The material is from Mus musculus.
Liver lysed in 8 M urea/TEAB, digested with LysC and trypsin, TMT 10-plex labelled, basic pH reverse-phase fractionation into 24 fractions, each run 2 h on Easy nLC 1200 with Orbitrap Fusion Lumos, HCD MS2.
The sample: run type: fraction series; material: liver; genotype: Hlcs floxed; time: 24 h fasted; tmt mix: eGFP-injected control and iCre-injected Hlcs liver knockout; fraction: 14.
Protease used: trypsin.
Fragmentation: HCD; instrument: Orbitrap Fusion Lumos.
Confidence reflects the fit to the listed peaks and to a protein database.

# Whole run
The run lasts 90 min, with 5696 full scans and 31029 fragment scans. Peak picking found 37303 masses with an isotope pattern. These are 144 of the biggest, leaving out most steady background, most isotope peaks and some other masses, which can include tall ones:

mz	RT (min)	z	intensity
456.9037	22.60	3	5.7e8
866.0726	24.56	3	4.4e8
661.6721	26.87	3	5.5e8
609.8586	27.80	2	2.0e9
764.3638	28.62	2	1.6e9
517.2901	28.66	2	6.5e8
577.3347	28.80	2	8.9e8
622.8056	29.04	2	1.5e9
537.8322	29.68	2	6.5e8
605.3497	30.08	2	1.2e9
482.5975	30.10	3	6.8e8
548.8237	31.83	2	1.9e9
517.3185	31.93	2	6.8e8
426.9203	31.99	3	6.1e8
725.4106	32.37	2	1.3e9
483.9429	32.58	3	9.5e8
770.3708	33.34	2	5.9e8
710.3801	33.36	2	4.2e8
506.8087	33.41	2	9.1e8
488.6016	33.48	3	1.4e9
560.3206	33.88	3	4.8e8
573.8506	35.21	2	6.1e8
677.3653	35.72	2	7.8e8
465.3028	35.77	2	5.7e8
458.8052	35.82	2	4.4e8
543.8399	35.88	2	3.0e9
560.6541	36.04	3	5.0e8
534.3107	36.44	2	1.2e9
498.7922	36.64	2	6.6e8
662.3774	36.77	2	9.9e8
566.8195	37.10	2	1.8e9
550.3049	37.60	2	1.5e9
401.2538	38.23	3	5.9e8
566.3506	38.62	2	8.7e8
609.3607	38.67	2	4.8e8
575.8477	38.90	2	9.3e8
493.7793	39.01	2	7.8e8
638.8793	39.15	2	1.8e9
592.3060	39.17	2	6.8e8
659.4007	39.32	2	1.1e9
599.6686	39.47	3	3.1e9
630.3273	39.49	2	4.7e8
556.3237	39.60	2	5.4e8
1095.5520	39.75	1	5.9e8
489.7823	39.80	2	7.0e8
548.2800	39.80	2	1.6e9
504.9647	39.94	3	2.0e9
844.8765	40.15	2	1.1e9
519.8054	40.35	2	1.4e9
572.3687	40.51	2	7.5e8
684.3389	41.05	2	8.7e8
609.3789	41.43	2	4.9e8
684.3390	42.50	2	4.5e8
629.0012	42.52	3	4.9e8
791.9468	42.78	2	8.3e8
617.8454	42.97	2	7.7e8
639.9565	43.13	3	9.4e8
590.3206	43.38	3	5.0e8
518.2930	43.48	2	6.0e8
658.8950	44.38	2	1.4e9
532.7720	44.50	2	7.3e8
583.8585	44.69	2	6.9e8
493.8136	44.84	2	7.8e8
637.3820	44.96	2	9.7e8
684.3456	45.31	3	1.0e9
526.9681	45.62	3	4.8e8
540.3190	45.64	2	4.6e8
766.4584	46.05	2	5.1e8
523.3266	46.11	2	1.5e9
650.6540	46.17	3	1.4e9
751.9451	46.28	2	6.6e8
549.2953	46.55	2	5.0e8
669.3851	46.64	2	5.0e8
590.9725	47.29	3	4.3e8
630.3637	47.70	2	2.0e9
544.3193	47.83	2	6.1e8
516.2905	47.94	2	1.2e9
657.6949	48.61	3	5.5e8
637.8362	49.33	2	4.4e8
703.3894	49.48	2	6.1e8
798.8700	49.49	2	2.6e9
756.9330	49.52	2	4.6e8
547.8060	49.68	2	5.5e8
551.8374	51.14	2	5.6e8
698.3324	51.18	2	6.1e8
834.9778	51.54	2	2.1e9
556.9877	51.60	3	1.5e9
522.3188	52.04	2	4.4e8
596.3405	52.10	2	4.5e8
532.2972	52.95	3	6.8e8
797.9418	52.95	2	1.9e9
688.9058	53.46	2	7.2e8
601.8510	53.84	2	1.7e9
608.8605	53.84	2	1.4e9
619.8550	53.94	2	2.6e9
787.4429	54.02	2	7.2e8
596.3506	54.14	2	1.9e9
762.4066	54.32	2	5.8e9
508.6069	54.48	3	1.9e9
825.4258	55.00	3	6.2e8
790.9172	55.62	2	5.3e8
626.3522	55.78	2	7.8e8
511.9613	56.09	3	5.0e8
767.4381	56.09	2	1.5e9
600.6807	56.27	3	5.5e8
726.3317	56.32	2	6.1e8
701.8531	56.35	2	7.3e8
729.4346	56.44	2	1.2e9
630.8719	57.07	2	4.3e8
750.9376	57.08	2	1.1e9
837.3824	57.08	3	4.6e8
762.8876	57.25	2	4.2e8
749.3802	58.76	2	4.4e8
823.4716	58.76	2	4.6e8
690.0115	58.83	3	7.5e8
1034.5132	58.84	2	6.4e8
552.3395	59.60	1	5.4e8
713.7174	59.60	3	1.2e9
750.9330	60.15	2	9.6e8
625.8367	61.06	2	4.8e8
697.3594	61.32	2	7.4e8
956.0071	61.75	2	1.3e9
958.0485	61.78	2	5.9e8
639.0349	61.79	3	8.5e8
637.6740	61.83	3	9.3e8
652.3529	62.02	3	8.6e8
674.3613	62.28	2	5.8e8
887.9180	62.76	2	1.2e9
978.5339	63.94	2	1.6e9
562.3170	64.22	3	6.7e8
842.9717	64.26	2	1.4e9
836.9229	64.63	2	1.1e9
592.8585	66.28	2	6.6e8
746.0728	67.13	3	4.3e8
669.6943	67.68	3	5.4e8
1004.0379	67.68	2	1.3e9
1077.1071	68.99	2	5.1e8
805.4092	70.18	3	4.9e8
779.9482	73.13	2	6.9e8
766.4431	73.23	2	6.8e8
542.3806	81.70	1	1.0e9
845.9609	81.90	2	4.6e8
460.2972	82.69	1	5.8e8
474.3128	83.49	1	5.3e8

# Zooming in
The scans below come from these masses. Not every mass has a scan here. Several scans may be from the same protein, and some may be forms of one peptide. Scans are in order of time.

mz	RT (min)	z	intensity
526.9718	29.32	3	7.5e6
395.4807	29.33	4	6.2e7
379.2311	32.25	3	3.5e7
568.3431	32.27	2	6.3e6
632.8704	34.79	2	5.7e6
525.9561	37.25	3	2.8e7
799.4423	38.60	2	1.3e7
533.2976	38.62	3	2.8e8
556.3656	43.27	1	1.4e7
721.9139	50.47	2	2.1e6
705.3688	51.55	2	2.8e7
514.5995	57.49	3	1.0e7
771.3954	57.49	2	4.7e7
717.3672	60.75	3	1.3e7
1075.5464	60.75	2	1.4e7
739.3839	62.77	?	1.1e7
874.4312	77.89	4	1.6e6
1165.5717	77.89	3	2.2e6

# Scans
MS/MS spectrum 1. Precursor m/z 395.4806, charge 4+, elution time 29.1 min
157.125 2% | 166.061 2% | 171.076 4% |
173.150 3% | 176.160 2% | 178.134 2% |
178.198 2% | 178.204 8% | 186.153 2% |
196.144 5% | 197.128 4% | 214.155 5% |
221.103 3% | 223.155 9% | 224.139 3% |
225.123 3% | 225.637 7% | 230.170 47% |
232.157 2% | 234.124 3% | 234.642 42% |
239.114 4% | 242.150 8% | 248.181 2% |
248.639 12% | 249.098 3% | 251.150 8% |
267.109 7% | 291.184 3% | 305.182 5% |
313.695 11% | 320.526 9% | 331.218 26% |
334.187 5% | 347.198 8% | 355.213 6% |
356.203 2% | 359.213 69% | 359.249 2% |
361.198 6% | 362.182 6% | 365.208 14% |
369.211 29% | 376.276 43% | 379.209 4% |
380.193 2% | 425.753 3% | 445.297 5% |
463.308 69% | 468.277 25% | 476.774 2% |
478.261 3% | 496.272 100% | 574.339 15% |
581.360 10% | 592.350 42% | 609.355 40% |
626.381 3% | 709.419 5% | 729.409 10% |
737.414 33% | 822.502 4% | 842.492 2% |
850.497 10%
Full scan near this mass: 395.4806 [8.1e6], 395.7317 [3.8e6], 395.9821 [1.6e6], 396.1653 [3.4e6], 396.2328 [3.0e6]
Proposed peptide: [+229.1629]-EHIQLHESK[+229.1629] (99%)
Assignments:
internal IQ-CO: 214.155
y2-H2O^2: 223.155
cleaved tag: 230.170
y2^2: 232.157
internal HE-CO: 239.114
internal IQ: 242.150
b2^2: 248.639
internal HE-H2O: 249.098
internal HI: 251.150
internal HE: 267.109
b3^2: 305.182
a1: 331.218
y4-H2O^2: 356.203
b1: 359.213
y1-NH3: 359.249
internal LHE-H2O: 362.182
y4^2: 365.208
b4^2: 369.211
y1: 376.276
internal HIQ: 379.209
internal LHE: 380.193
b5^2: 425.753
y2-H2O: 445.297
y2: 463.308
a2: 468.277
y6-H2O^2: 476.774
b2-H2O: 478.261
b2: 496.272
y3-H2O: 574.339
a3: 581.360
y3: 592.350
b3: 609.355
a4: 709.419
y4: 729.409
b4: 737.414
a5: 822.502
y5: 842.492
b5: 850.497

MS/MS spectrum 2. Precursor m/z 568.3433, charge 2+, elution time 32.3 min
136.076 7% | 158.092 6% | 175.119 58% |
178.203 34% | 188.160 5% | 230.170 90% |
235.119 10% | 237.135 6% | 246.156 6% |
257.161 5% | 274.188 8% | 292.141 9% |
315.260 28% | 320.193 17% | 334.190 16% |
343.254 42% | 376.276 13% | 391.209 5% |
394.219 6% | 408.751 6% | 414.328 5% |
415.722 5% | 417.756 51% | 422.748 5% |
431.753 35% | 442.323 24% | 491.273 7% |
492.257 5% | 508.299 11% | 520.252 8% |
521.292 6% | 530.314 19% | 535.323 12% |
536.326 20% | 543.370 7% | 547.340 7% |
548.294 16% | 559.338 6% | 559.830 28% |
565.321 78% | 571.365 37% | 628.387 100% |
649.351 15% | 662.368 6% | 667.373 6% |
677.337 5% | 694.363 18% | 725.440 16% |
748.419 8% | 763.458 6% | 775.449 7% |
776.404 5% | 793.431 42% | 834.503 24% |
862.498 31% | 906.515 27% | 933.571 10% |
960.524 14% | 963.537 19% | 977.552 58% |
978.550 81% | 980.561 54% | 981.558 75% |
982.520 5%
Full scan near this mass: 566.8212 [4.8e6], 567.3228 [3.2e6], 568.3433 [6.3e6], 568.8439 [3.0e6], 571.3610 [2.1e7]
Proposed peptide: [+229.1629]-LVEGPHVR (99%)
Assignments:
y1-NH3: 158.092
y1: 175.119
cleaved tag: 230.170
internal PH: 235.119
internal HV: 237.135
y2-NH3: 257.161
y2: 274.188
internal GPH: 292.141
a1: 315.260
internal PHV: 334.190
b1: 343.254
internal GPHV: 391.209
y3-NH3: 394.219
a2: 414.328
b6-H2O^2: 422.748
b6^2: 431.753
b2: 442.323
y4-NH3: 491.273
y4: 508.299
a3: 543.370
y5-NH3: 548.294
prec-H2O^2: 559.338
prec-NH3^2: 559.830
y5: 565.321
b3: 571.365
b4: 628.387
y6-NH3: 677.337
y6: 694.363
b5: 725.440
y7-NH3: 776.404
y7: 793.431
a6: 834.503
b6: 862.498

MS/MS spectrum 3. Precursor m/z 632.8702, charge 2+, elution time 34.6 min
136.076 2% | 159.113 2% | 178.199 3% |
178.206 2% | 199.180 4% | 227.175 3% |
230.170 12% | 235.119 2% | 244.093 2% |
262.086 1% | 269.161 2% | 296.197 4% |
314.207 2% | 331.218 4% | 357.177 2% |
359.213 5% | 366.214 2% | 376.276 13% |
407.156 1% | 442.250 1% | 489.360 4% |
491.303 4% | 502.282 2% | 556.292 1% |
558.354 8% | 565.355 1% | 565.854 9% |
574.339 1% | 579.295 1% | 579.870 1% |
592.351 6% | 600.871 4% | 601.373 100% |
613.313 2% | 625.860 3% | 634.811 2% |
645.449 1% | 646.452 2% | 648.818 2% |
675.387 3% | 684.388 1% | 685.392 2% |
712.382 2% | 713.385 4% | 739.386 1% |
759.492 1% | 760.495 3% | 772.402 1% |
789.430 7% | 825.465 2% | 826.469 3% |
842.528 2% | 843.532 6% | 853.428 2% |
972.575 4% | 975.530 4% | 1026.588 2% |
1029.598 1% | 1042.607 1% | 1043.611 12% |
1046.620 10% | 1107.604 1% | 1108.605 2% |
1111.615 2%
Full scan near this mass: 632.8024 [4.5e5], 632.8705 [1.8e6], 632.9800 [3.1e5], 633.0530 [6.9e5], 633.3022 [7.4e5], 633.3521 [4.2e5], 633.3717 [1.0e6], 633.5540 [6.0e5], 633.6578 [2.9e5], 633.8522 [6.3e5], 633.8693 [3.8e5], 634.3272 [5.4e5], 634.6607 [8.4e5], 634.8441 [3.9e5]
Proposed peptide: [+229.1629]-EM[+15.9949]NGVLK[+229.1629] (90%)
Assignments:
cleaved tag: 230.170
a1: 331.218
b1: 359.213
y1: 376.276
b2-CH4SO: 442.250
y2: 489.360
b3-CH4SO: 556.292
prec-CH4SO^2: 600.871
b4-CH4SO: 613.313
y4: 645.449
b5-CH4SO: 712.382
y5: 759.492
b6-CH4SO: 825.465
y6-CH4SO: 842.528

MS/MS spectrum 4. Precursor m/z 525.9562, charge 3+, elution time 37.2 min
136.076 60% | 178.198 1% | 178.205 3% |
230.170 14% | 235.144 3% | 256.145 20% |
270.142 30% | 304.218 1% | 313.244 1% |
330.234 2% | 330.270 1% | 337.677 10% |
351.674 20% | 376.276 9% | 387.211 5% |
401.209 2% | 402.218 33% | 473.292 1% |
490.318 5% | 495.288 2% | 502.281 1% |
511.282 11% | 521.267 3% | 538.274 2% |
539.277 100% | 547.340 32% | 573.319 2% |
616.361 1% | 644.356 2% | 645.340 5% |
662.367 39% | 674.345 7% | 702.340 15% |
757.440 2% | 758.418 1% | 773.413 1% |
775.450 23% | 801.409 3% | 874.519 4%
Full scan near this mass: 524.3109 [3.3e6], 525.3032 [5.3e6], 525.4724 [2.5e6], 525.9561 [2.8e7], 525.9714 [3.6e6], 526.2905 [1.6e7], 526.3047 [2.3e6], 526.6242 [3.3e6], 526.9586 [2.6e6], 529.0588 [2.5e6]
Proposed peptide: [+229.1629]-GDHYVLN[+0.9840]GNK[+229.1629] (99%)
Assignments:
immonium Y: 136.076
cleaved tag: 230.170
b3^2: 270.142
b4^2: 351.674
y1: 376.276
b5^2: 401.209
b2: 402.218
y2-NH3: 473.292
y2: 490.318
a3: 511.282
b3-H2O: 521.267
b3: 539.277
y3: 547.340
y4-H2O: 644.356
y9^2: 645.340
y4: 662.367
a4: 674.345
b4: 702.340
y5-NH3: 758.418
a5: 773.413
y5: 775.450
b5: 801.409
y6: 874.519

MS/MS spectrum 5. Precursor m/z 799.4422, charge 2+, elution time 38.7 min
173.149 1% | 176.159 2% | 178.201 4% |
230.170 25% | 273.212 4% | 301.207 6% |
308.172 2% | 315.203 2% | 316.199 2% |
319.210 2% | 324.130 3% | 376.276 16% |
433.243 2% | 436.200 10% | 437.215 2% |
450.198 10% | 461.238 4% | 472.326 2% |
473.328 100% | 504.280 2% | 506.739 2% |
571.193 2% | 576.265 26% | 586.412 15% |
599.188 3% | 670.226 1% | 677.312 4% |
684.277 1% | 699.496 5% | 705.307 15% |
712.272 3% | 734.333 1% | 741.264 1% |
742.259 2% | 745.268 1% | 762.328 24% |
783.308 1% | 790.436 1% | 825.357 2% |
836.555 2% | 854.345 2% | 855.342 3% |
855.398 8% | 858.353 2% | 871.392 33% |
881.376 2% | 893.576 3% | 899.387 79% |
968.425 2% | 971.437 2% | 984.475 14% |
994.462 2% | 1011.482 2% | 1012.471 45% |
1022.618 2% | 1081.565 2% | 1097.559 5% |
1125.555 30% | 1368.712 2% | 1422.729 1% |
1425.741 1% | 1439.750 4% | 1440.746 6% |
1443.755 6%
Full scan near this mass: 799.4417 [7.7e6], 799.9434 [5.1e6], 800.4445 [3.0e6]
Proposed peptide: [+229.1629]-AC[+57.0215]DEGHIIPK[+229.1629] (99%)
Assignments:
cleaved tag: 230.170
a1: 273.212
b1: 301.207
internal GHI: 308.172
internal EGH: 324.130
y1: 376.276
a2: 433.243
internal EGHI: 437.215
b6^2: 450.198
b2: 461.238
y2: 473.328
b7^2: 506.739
b3: 576.265
y3: 586.412
a4: 677.312
y4: 699.496
b4: 705.307
a5: 734.333
b5: 762.328
prec-H2O^2: 790.436
y5: 836.555
a6: 871.392
b6-H2O: 881.376
y6: 893.576
b6: 899.387
a7: 984.475
b7-H2O: 994.462
b7: 1012.471
y7: 1022.618
a8: 1097.559
b8: 1125.555

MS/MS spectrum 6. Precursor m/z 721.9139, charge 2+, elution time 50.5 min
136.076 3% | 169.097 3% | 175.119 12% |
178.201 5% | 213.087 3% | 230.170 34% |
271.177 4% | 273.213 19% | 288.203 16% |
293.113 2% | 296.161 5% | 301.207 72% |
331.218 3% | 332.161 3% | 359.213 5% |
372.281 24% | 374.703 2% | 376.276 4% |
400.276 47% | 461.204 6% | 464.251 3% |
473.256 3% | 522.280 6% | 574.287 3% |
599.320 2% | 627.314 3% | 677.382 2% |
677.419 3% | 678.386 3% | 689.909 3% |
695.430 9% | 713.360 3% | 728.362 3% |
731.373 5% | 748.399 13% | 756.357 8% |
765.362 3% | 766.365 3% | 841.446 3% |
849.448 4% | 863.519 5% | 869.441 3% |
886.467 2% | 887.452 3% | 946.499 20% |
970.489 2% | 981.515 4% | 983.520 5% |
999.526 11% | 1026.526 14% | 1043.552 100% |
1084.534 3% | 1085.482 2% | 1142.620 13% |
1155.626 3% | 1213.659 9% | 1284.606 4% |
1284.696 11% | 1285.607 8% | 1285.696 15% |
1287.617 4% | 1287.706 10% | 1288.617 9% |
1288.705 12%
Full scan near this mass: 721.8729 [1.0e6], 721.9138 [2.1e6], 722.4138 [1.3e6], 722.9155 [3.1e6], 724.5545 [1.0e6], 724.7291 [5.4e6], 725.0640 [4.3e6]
Proposed peptide: [+229.1629]-AVPPTPAYELR (99%)
Assignments:
immonium Y: 136.076
internal PA: 169.097
y1: 175.119
cleaved tag: 230.170
y2-NH3: 271.177
a1: 273.213
y2: 288.203
internal YE: 293.113
internal PPT: 296.161
b1: 301.207
internal PAY: 332.161
a2: 372.281
y6^2: 374.703
b2: 400.276
internal PAYE: 461.204
internal PPTPA: 464.251
y9^2: 522.280
internal PAYEL: 574.287
internal PPTPAY: 627.314
b5-H2O: 677.419
b5: 695.430
y6-NH3: 731.373
y6: 748.399
y7: 849.448
b7: 863.519
y8: 946.499
y9-NH3: 1026.526
y9: 1043.552
y10: 1142.620
b9: 1155.626

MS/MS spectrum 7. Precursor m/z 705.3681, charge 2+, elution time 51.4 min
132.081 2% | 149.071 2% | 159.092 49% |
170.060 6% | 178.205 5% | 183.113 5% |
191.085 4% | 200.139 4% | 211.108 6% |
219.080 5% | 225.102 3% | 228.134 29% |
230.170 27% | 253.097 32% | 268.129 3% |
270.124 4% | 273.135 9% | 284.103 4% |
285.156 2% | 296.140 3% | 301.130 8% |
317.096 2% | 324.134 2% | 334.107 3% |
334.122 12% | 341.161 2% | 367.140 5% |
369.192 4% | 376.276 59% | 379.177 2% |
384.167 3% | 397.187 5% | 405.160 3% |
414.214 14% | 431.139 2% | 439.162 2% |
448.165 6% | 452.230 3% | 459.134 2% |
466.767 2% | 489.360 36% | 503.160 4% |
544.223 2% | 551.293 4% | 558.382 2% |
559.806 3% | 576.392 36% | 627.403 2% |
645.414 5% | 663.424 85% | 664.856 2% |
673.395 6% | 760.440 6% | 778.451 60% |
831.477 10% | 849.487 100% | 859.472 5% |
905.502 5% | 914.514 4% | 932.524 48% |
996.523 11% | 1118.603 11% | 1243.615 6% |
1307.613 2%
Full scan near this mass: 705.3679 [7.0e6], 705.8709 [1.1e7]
Proposed peptide: INWM[+15.9949]ADSSLK[+229.1629] (99%)
Assignments:
immonium W: 159.092
internal M[+15.9949]A-CO: 191.085
a2: 200.139
b2-NH3: 211.108
internal M[+15.9949]A: 219.080
b2: 228.134
cleaved tag: 230.170
internal NW-CO: 273.135
internal NW: 301.130
internal M[+15.9949]AD: 334.107
internal WM[+15.9949]: 334.122
y1: 376.276
b3-NH3: 397.187
internal WM[+15.9949]A: 405.160
b3: 414.214
internal NWM[+15.9949]: 448.165
y2: 489.360
b4-NH3: 544.223
y3-H2O: 558.382
y3: 576.392
y4-H2O: 645.414
y4: 663.424
y5-H2O: 760.440
y5: 778.451
y6-H2O: 831.477
y6: 849.487
y7-CH4SO: 932.524
y7: 996.523
y8-CH4SO: 1118.603

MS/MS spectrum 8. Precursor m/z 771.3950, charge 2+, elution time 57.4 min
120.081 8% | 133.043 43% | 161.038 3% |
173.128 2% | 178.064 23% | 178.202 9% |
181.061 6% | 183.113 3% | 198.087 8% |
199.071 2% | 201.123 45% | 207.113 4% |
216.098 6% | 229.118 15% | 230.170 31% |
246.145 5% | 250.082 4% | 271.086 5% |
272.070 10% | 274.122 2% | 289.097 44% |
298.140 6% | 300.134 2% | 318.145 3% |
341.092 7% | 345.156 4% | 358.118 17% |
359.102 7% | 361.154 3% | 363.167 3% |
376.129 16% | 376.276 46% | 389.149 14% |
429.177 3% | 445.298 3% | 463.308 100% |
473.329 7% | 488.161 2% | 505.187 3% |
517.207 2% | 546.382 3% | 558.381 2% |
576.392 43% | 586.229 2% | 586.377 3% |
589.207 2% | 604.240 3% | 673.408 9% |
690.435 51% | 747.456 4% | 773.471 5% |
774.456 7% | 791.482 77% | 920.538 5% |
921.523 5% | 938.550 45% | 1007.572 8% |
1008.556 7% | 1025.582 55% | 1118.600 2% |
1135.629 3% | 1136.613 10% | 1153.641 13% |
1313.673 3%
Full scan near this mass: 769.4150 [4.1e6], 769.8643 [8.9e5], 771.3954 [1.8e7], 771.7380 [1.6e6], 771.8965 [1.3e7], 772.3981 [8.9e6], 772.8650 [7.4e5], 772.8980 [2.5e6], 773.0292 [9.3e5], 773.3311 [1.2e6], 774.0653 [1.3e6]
Proposed peptide: DIC[+57.0215]QSFTNLSK[+229.1629] (99%)
Assignments:
immonium F: 120.081
immonium C(cam): 133.043
internal QS-H2O: 198.087
a2: 201.123
internal QS: 216.098
b2: 229.118
cleaved tag: 230.170
internal IC[+57.0215]: 274.122
internal C[+57.0215]Q: 289.097
internal QSF-H2O: 345.156
internal C[+57.0215]QS-H2O: 358.118
a3: 361.154
internal QSF: 363.167
internal C[+57.0215]QS: 376.129
y1: 376.276
b3: 389.149
y2-H2O: 445.298
y2: 463.308
b4: 517.207
y3-H2O: 558.381
y3: 576.392
b5-H2O: 586.229
b5: 604.240
y4-NH3: 673.408
y4: 690.435
y5-H2O: 773.471
y5-NH3: 774.456
y5: 791.482
y6-H2O: 920.538
y6-NH3: 921.523
y6: 938.550
y7-H2O: 1007.572
y7-NH3: 1008.556
y7: 1025.582
y8-H2O: 1135.629
y8-NH3: 1136.613
y8: 1153.641
y9: 1313.673

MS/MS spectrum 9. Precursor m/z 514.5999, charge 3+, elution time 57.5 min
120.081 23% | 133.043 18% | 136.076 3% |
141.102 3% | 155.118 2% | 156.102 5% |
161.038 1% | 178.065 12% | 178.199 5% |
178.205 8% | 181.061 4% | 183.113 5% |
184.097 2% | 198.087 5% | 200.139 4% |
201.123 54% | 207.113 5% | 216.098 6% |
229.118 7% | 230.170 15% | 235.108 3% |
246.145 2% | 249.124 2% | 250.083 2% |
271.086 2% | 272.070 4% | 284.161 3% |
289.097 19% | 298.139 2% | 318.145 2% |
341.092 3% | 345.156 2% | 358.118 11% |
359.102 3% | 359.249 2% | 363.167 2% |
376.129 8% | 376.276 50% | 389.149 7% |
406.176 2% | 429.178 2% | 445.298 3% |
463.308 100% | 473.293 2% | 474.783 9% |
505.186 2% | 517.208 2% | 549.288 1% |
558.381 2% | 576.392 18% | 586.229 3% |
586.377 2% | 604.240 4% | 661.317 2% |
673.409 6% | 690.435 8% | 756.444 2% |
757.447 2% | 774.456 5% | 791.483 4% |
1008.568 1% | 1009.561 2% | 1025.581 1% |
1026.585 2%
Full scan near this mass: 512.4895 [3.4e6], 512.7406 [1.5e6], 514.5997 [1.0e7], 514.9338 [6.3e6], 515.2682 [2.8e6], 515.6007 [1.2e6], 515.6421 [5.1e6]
The same neutral mass as scan 8, in a different charge state and at about the same time. Recurring here: scan 8's b4, b5, y1, y2, y3, y4, y5 and y7.
Proposed peptide: DIC[+57.0215]QSFTNLSK[+229.1629] (99%)
Assignments:
immonium F: 120.081
immonium C(cam): 133.043
internal QS-H2O: 198.087
a2: 201.123
internal SF-CO: 207.113
internal QS: 216.098
b2: 229.118
cleaved tag: 230.170
internal SF: 235.108
internal FT: 249.124
internal C[+57.0215]Q: 289.097
internal QSF-H2O: 345.156
internal C[+57.0215]QS-H2O: 358.118
y1-NH3: 359.249
internal QSF: 363.167
internal C[+57.0215]QS: 376.129
y1: 376.276
b3: 389.149
y2-H2O: 445.298
y2: 463.308
b4: 517.208
y3-H2O: 558.381
y3: 576.392
b5-H2O: 586.229
b5: 604.240
y4-NH3: 673.409
y4: 690.435
y5-NH3: 774.456
y5: 791.483
y7: 1025.581
y7 13C: 1026.585

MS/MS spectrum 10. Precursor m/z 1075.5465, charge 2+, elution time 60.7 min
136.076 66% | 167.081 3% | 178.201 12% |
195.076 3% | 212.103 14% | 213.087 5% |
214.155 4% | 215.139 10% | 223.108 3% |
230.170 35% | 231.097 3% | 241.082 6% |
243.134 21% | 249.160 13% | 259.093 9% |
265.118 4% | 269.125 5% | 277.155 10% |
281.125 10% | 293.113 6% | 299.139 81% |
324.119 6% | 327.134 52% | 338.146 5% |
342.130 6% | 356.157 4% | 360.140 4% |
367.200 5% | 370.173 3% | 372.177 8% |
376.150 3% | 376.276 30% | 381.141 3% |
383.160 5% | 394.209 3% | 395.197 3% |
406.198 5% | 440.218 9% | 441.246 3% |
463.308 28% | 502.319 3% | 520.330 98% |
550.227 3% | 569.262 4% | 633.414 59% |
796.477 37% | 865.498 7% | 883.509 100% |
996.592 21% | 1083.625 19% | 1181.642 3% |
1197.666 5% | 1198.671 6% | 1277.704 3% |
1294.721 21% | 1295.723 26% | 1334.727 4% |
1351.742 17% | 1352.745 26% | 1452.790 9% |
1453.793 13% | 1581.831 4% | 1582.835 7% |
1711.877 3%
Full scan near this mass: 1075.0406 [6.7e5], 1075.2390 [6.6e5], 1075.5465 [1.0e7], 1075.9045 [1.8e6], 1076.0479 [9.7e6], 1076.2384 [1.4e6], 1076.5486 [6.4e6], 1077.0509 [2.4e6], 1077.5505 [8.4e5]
Proposed peptide: YYLEETGPNSISYLGSK[+229.1629] (99%)
Assignments:
immonium Y: 136.076
internal PN: 212.103
internal ET-H2O: 213.087
internal LE-CO: 215.139
cleaved tag: 230.170
internal ET: 231.097
internal EE-H2O: 241.082
internal LE: 243.134
internal YL-CO: 249.160
internal EE: 259.093
internal GPN: 269.125
internal YL: 277.155
a2: 299.139
b2: 327.134
internal EET-H2O: 342.130
internal GPNS: 356.157
internal EET: 360.140
internal TGPN: 370.173
internal LEE: 372.177
y1: 376.276
internal YLE: 406.198
b3: 440.218
y2: 463.308
y3-H2O: 502.319
y3: 520.330
b4: 569.262
y4: 633.414
y5: 796.477
y6-H2O: 865.498
y6: 883.509
y7: 996.592
y8: 1083.625
y9: 1197.666
y9 13C: 1198.671
y10-NH3: 1277.704
y10: 1294.721
y10 13C: 1295.723
y11-NH3: 1334.727
y11: 1351.742
y11 13C: 1352.745
y12: 1452.790
y12 13C: 1453.793
y13: 1581.831
y13 13C: 1582.835

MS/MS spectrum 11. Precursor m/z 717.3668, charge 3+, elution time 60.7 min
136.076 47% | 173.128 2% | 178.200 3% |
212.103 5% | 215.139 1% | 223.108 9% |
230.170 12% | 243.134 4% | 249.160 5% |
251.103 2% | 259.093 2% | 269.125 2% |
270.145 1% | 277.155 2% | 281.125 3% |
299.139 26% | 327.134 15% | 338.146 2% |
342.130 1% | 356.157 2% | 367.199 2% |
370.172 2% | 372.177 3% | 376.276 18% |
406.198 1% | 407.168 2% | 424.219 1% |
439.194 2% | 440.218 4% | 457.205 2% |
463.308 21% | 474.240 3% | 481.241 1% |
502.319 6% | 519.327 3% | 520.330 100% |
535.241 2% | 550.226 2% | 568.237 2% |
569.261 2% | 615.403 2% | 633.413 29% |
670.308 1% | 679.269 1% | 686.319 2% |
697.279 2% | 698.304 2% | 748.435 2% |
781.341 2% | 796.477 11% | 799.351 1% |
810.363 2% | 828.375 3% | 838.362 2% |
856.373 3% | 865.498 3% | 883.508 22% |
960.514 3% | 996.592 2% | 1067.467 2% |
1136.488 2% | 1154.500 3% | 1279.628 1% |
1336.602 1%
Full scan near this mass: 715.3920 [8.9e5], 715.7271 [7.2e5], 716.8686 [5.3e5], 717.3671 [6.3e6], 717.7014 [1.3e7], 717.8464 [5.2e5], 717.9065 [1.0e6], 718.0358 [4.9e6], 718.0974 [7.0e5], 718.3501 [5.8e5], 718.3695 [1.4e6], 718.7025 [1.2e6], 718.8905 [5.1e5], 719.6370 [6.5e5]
Same neutral mass as scan 10, at another charge and at about the same time. Recurring here: scan 10's b4, y1, y2, y3, y4, y5, y6 and y7.
Proposed peptide: YYLEETGPNSISYLGSK[+229.1629] (99%)
Assignments:
immonium Y: 136.076
internal PN: 212.103
internal LE-CO: 215.139
internal SY-CO: 223.108
cleaved tag: 230.170
internal LE: 243.134
internal YL-CO: 249.160
internal SY: 251.103
internal EE: 259.093
internal GPN: 269.125
internal YL: 277.155
a2: 299.139
b2: 327.134
internal GPNS: 356.157
internal TGPN: 370.172
internal LEE: 372.177
y1: 376.276
internal YLE: 406.198
b3: 440.218
y2: 463.308
y3-H2O: 502.319
y3: 520.330
internal YLEE: 535.241
b4: 569.261
y4-H2O: 615.403
y4: 633.413
a5: 670.308
b5: 698.304
b6-H2O: 781.341
y5: 796.477
b6: 799.351
a7: 828.375
b7-H2O: 838.362
b7: 856.373
y6-H2O: 865.498
y6: 883.508
y7: 996.592
b9: 1067.467
b10-H2O: 1136.488
b10: 1154.500
b12-H2O: 1336.602

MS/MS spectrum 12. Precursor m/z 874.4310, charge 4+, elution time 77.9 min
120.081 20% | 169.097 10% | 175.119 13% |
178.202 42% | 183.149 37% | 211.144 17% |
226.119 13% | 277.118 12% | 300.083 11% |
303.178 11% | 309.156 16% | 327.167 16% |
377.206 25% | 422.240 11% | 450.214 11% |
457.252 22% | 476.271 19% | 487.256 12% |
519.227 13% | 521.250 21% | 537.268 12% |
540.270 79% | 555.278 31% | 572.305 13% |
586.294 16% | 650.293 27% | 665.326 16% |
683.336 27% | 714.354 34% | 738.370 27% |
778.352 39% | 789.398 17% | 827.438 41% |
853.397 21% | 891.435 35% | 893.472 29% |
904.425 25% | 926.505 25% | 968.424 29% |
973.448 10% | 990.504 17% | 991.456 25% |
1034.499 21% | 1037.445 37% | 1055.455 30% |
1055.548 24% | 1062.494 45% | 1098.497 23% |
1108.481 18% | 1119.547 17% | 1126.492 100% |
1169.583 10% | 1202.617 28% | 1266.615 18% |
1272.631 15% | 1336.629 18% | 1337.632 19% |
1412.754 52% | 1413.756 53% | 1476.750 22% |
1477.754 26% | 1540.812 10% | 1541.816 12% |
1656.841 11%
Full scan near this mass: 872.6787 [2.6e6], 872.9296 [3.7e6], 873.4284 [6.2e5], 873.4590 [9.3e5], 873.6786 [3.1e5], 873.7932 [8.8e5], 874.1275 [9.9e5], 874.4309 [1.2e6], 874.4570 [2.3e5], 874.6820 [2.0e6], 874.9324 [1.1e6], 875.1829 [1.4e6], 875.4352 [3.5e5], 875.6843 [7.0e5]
Proposed peptide: [+229.1629]-M[+15.9949]YPTDDSAPLPAGTLDQPLFEVIQEAM[+15.9949]QR (99%)
Assignments:
immonium F: 120.081
internal AP: 169.097
y1: 175.119
internal PL-CO: 183.149
internal PL: 211.144
internal QP: 226.119
internal FE: 277.118
y2: 303.178
internal PAGT: 327.167
b1: 377.206
y3: 450.214
y4-CH4SO: 457.252
b2-CH4SO: 476.271
internal PLFE: 487.256
y4: 521.250
b2: 540.270
internal PAGTLD: 555.278
y5-CH4SO: 586.294
y5: 650.293
y6-CH4SO: 714.354
b4: 738.370
y6: 778.352
b5-CH4SO: 789.398
y7-CH4SO: 827.438
b5: 853.397
y7: 891.435
b6-CH4SO: 904.425
y8-CH4SO: 926.505
b6: 968.424
y8: 990.504
b7-CH4SO: 991.456
b7-H2O: 1037.445
b7: 1055.455
y9-CH4SO: 1055.548
b8-CH4SO: 1062.494
a8: 1098.497
b8-H2O: 1108.481
y9: 1119.547
b8: 1126.492
y10-CH4SO: 1202.617
y10: 1266.615
b10-CH4SO: 1272.631
b10: 1336.629
b10 13C: 1337.632
y12-CH4SO: 1412.754
y12-CH4SO 13C: 1413.756
y12: 1476.750
y12 13C: 1477.754
y13-CH4SO: 1540.812
y13-CH4SO 13C: 1541.816

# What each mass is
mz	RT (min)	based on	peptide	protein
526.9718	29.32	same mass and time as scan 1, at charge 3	[+229.1629]-EHIQLHESK[+229.1629]	Agl
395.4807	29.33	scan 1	[+229.1629]-EHIQLHESK[+229.1629]	Agl
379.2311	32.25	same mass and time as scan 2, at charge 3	[+229.1629]-LVEGPHVR	Mlycd
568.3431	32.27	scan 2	[+229.1629]-LVEGPHVR	Mlycd
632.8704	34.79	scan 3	[+229.1629]-EM[+15.9949]NGVLK[+229.1629]	Mlycd
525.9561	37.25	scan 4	[+229.1629]-GDHYVLN[+0.9840]GNK[+229.1629]	Ivd
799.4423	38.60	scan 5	[+229.1629]-AC[+57.0215]DEGHIIPK[+229.1629]	Ivd
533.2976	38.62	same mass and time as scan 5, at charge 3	[+229.1629]-AC[+57.0215]DEGHIIPK[+229.1629]	Ivd
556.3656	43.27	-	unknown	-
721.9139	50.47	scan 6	[+229.1629]-AVPPTPAYELR	Mlycd
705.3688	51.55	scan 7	INWM[+15.9949]ADSSLK[+229.1629]	Mlycd
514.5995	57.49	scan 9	DIC[+57.0215]QSFTNLSK[+229.1629]	Cyp2c50 (or a close relative)
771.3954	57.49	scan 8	DIC[+57.0215]QSFTNLSK[+229.1629]	Cyp2c50 (or a close relative)
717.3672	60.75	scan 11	YYLEETGPNSISYLGSK[+229.1629]	Mlycd
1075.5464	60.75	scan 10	YYLEETGPNSISYLGSK[+229.1629]	Mlycd
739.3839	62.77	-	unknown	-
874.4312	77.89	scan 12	[+229.1629]-M[+15.9949]YPTDDSAPLPAGTLDQPLFEVIQEAM[+15.9949]QR	Agl
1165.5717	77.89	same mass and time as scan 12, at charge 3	[+229.1629]-M[+15.9949]YPTDDSAPLPAGTLDQPLFEVIQEAM[+15.9949]QR	Agl

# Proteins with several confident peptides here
- Scans 1 and 12: 2 peptides of Glycogen debranching enzyme (Agl, F8VPN4). These scans cover residues 808-816 and 1182-1210 of its 1532 residues.
- Scans 2, 3, 6, 7, 10 and 11: 5 peptides of Malonyl-CoA decarboxylase, mitochondrial (Mlycd, Q99J39). These scans cover residues 46-56, 168-182, 432-441 and 455-471 of its 492 residues.
- Scans 4 and 5: 2 peptides of Isovaleryl-CoA dehydrogenase, mitochondrial (Ivd, Q9JHI5). These scans cover residues 185-194 and 347-356 of its 424 residues.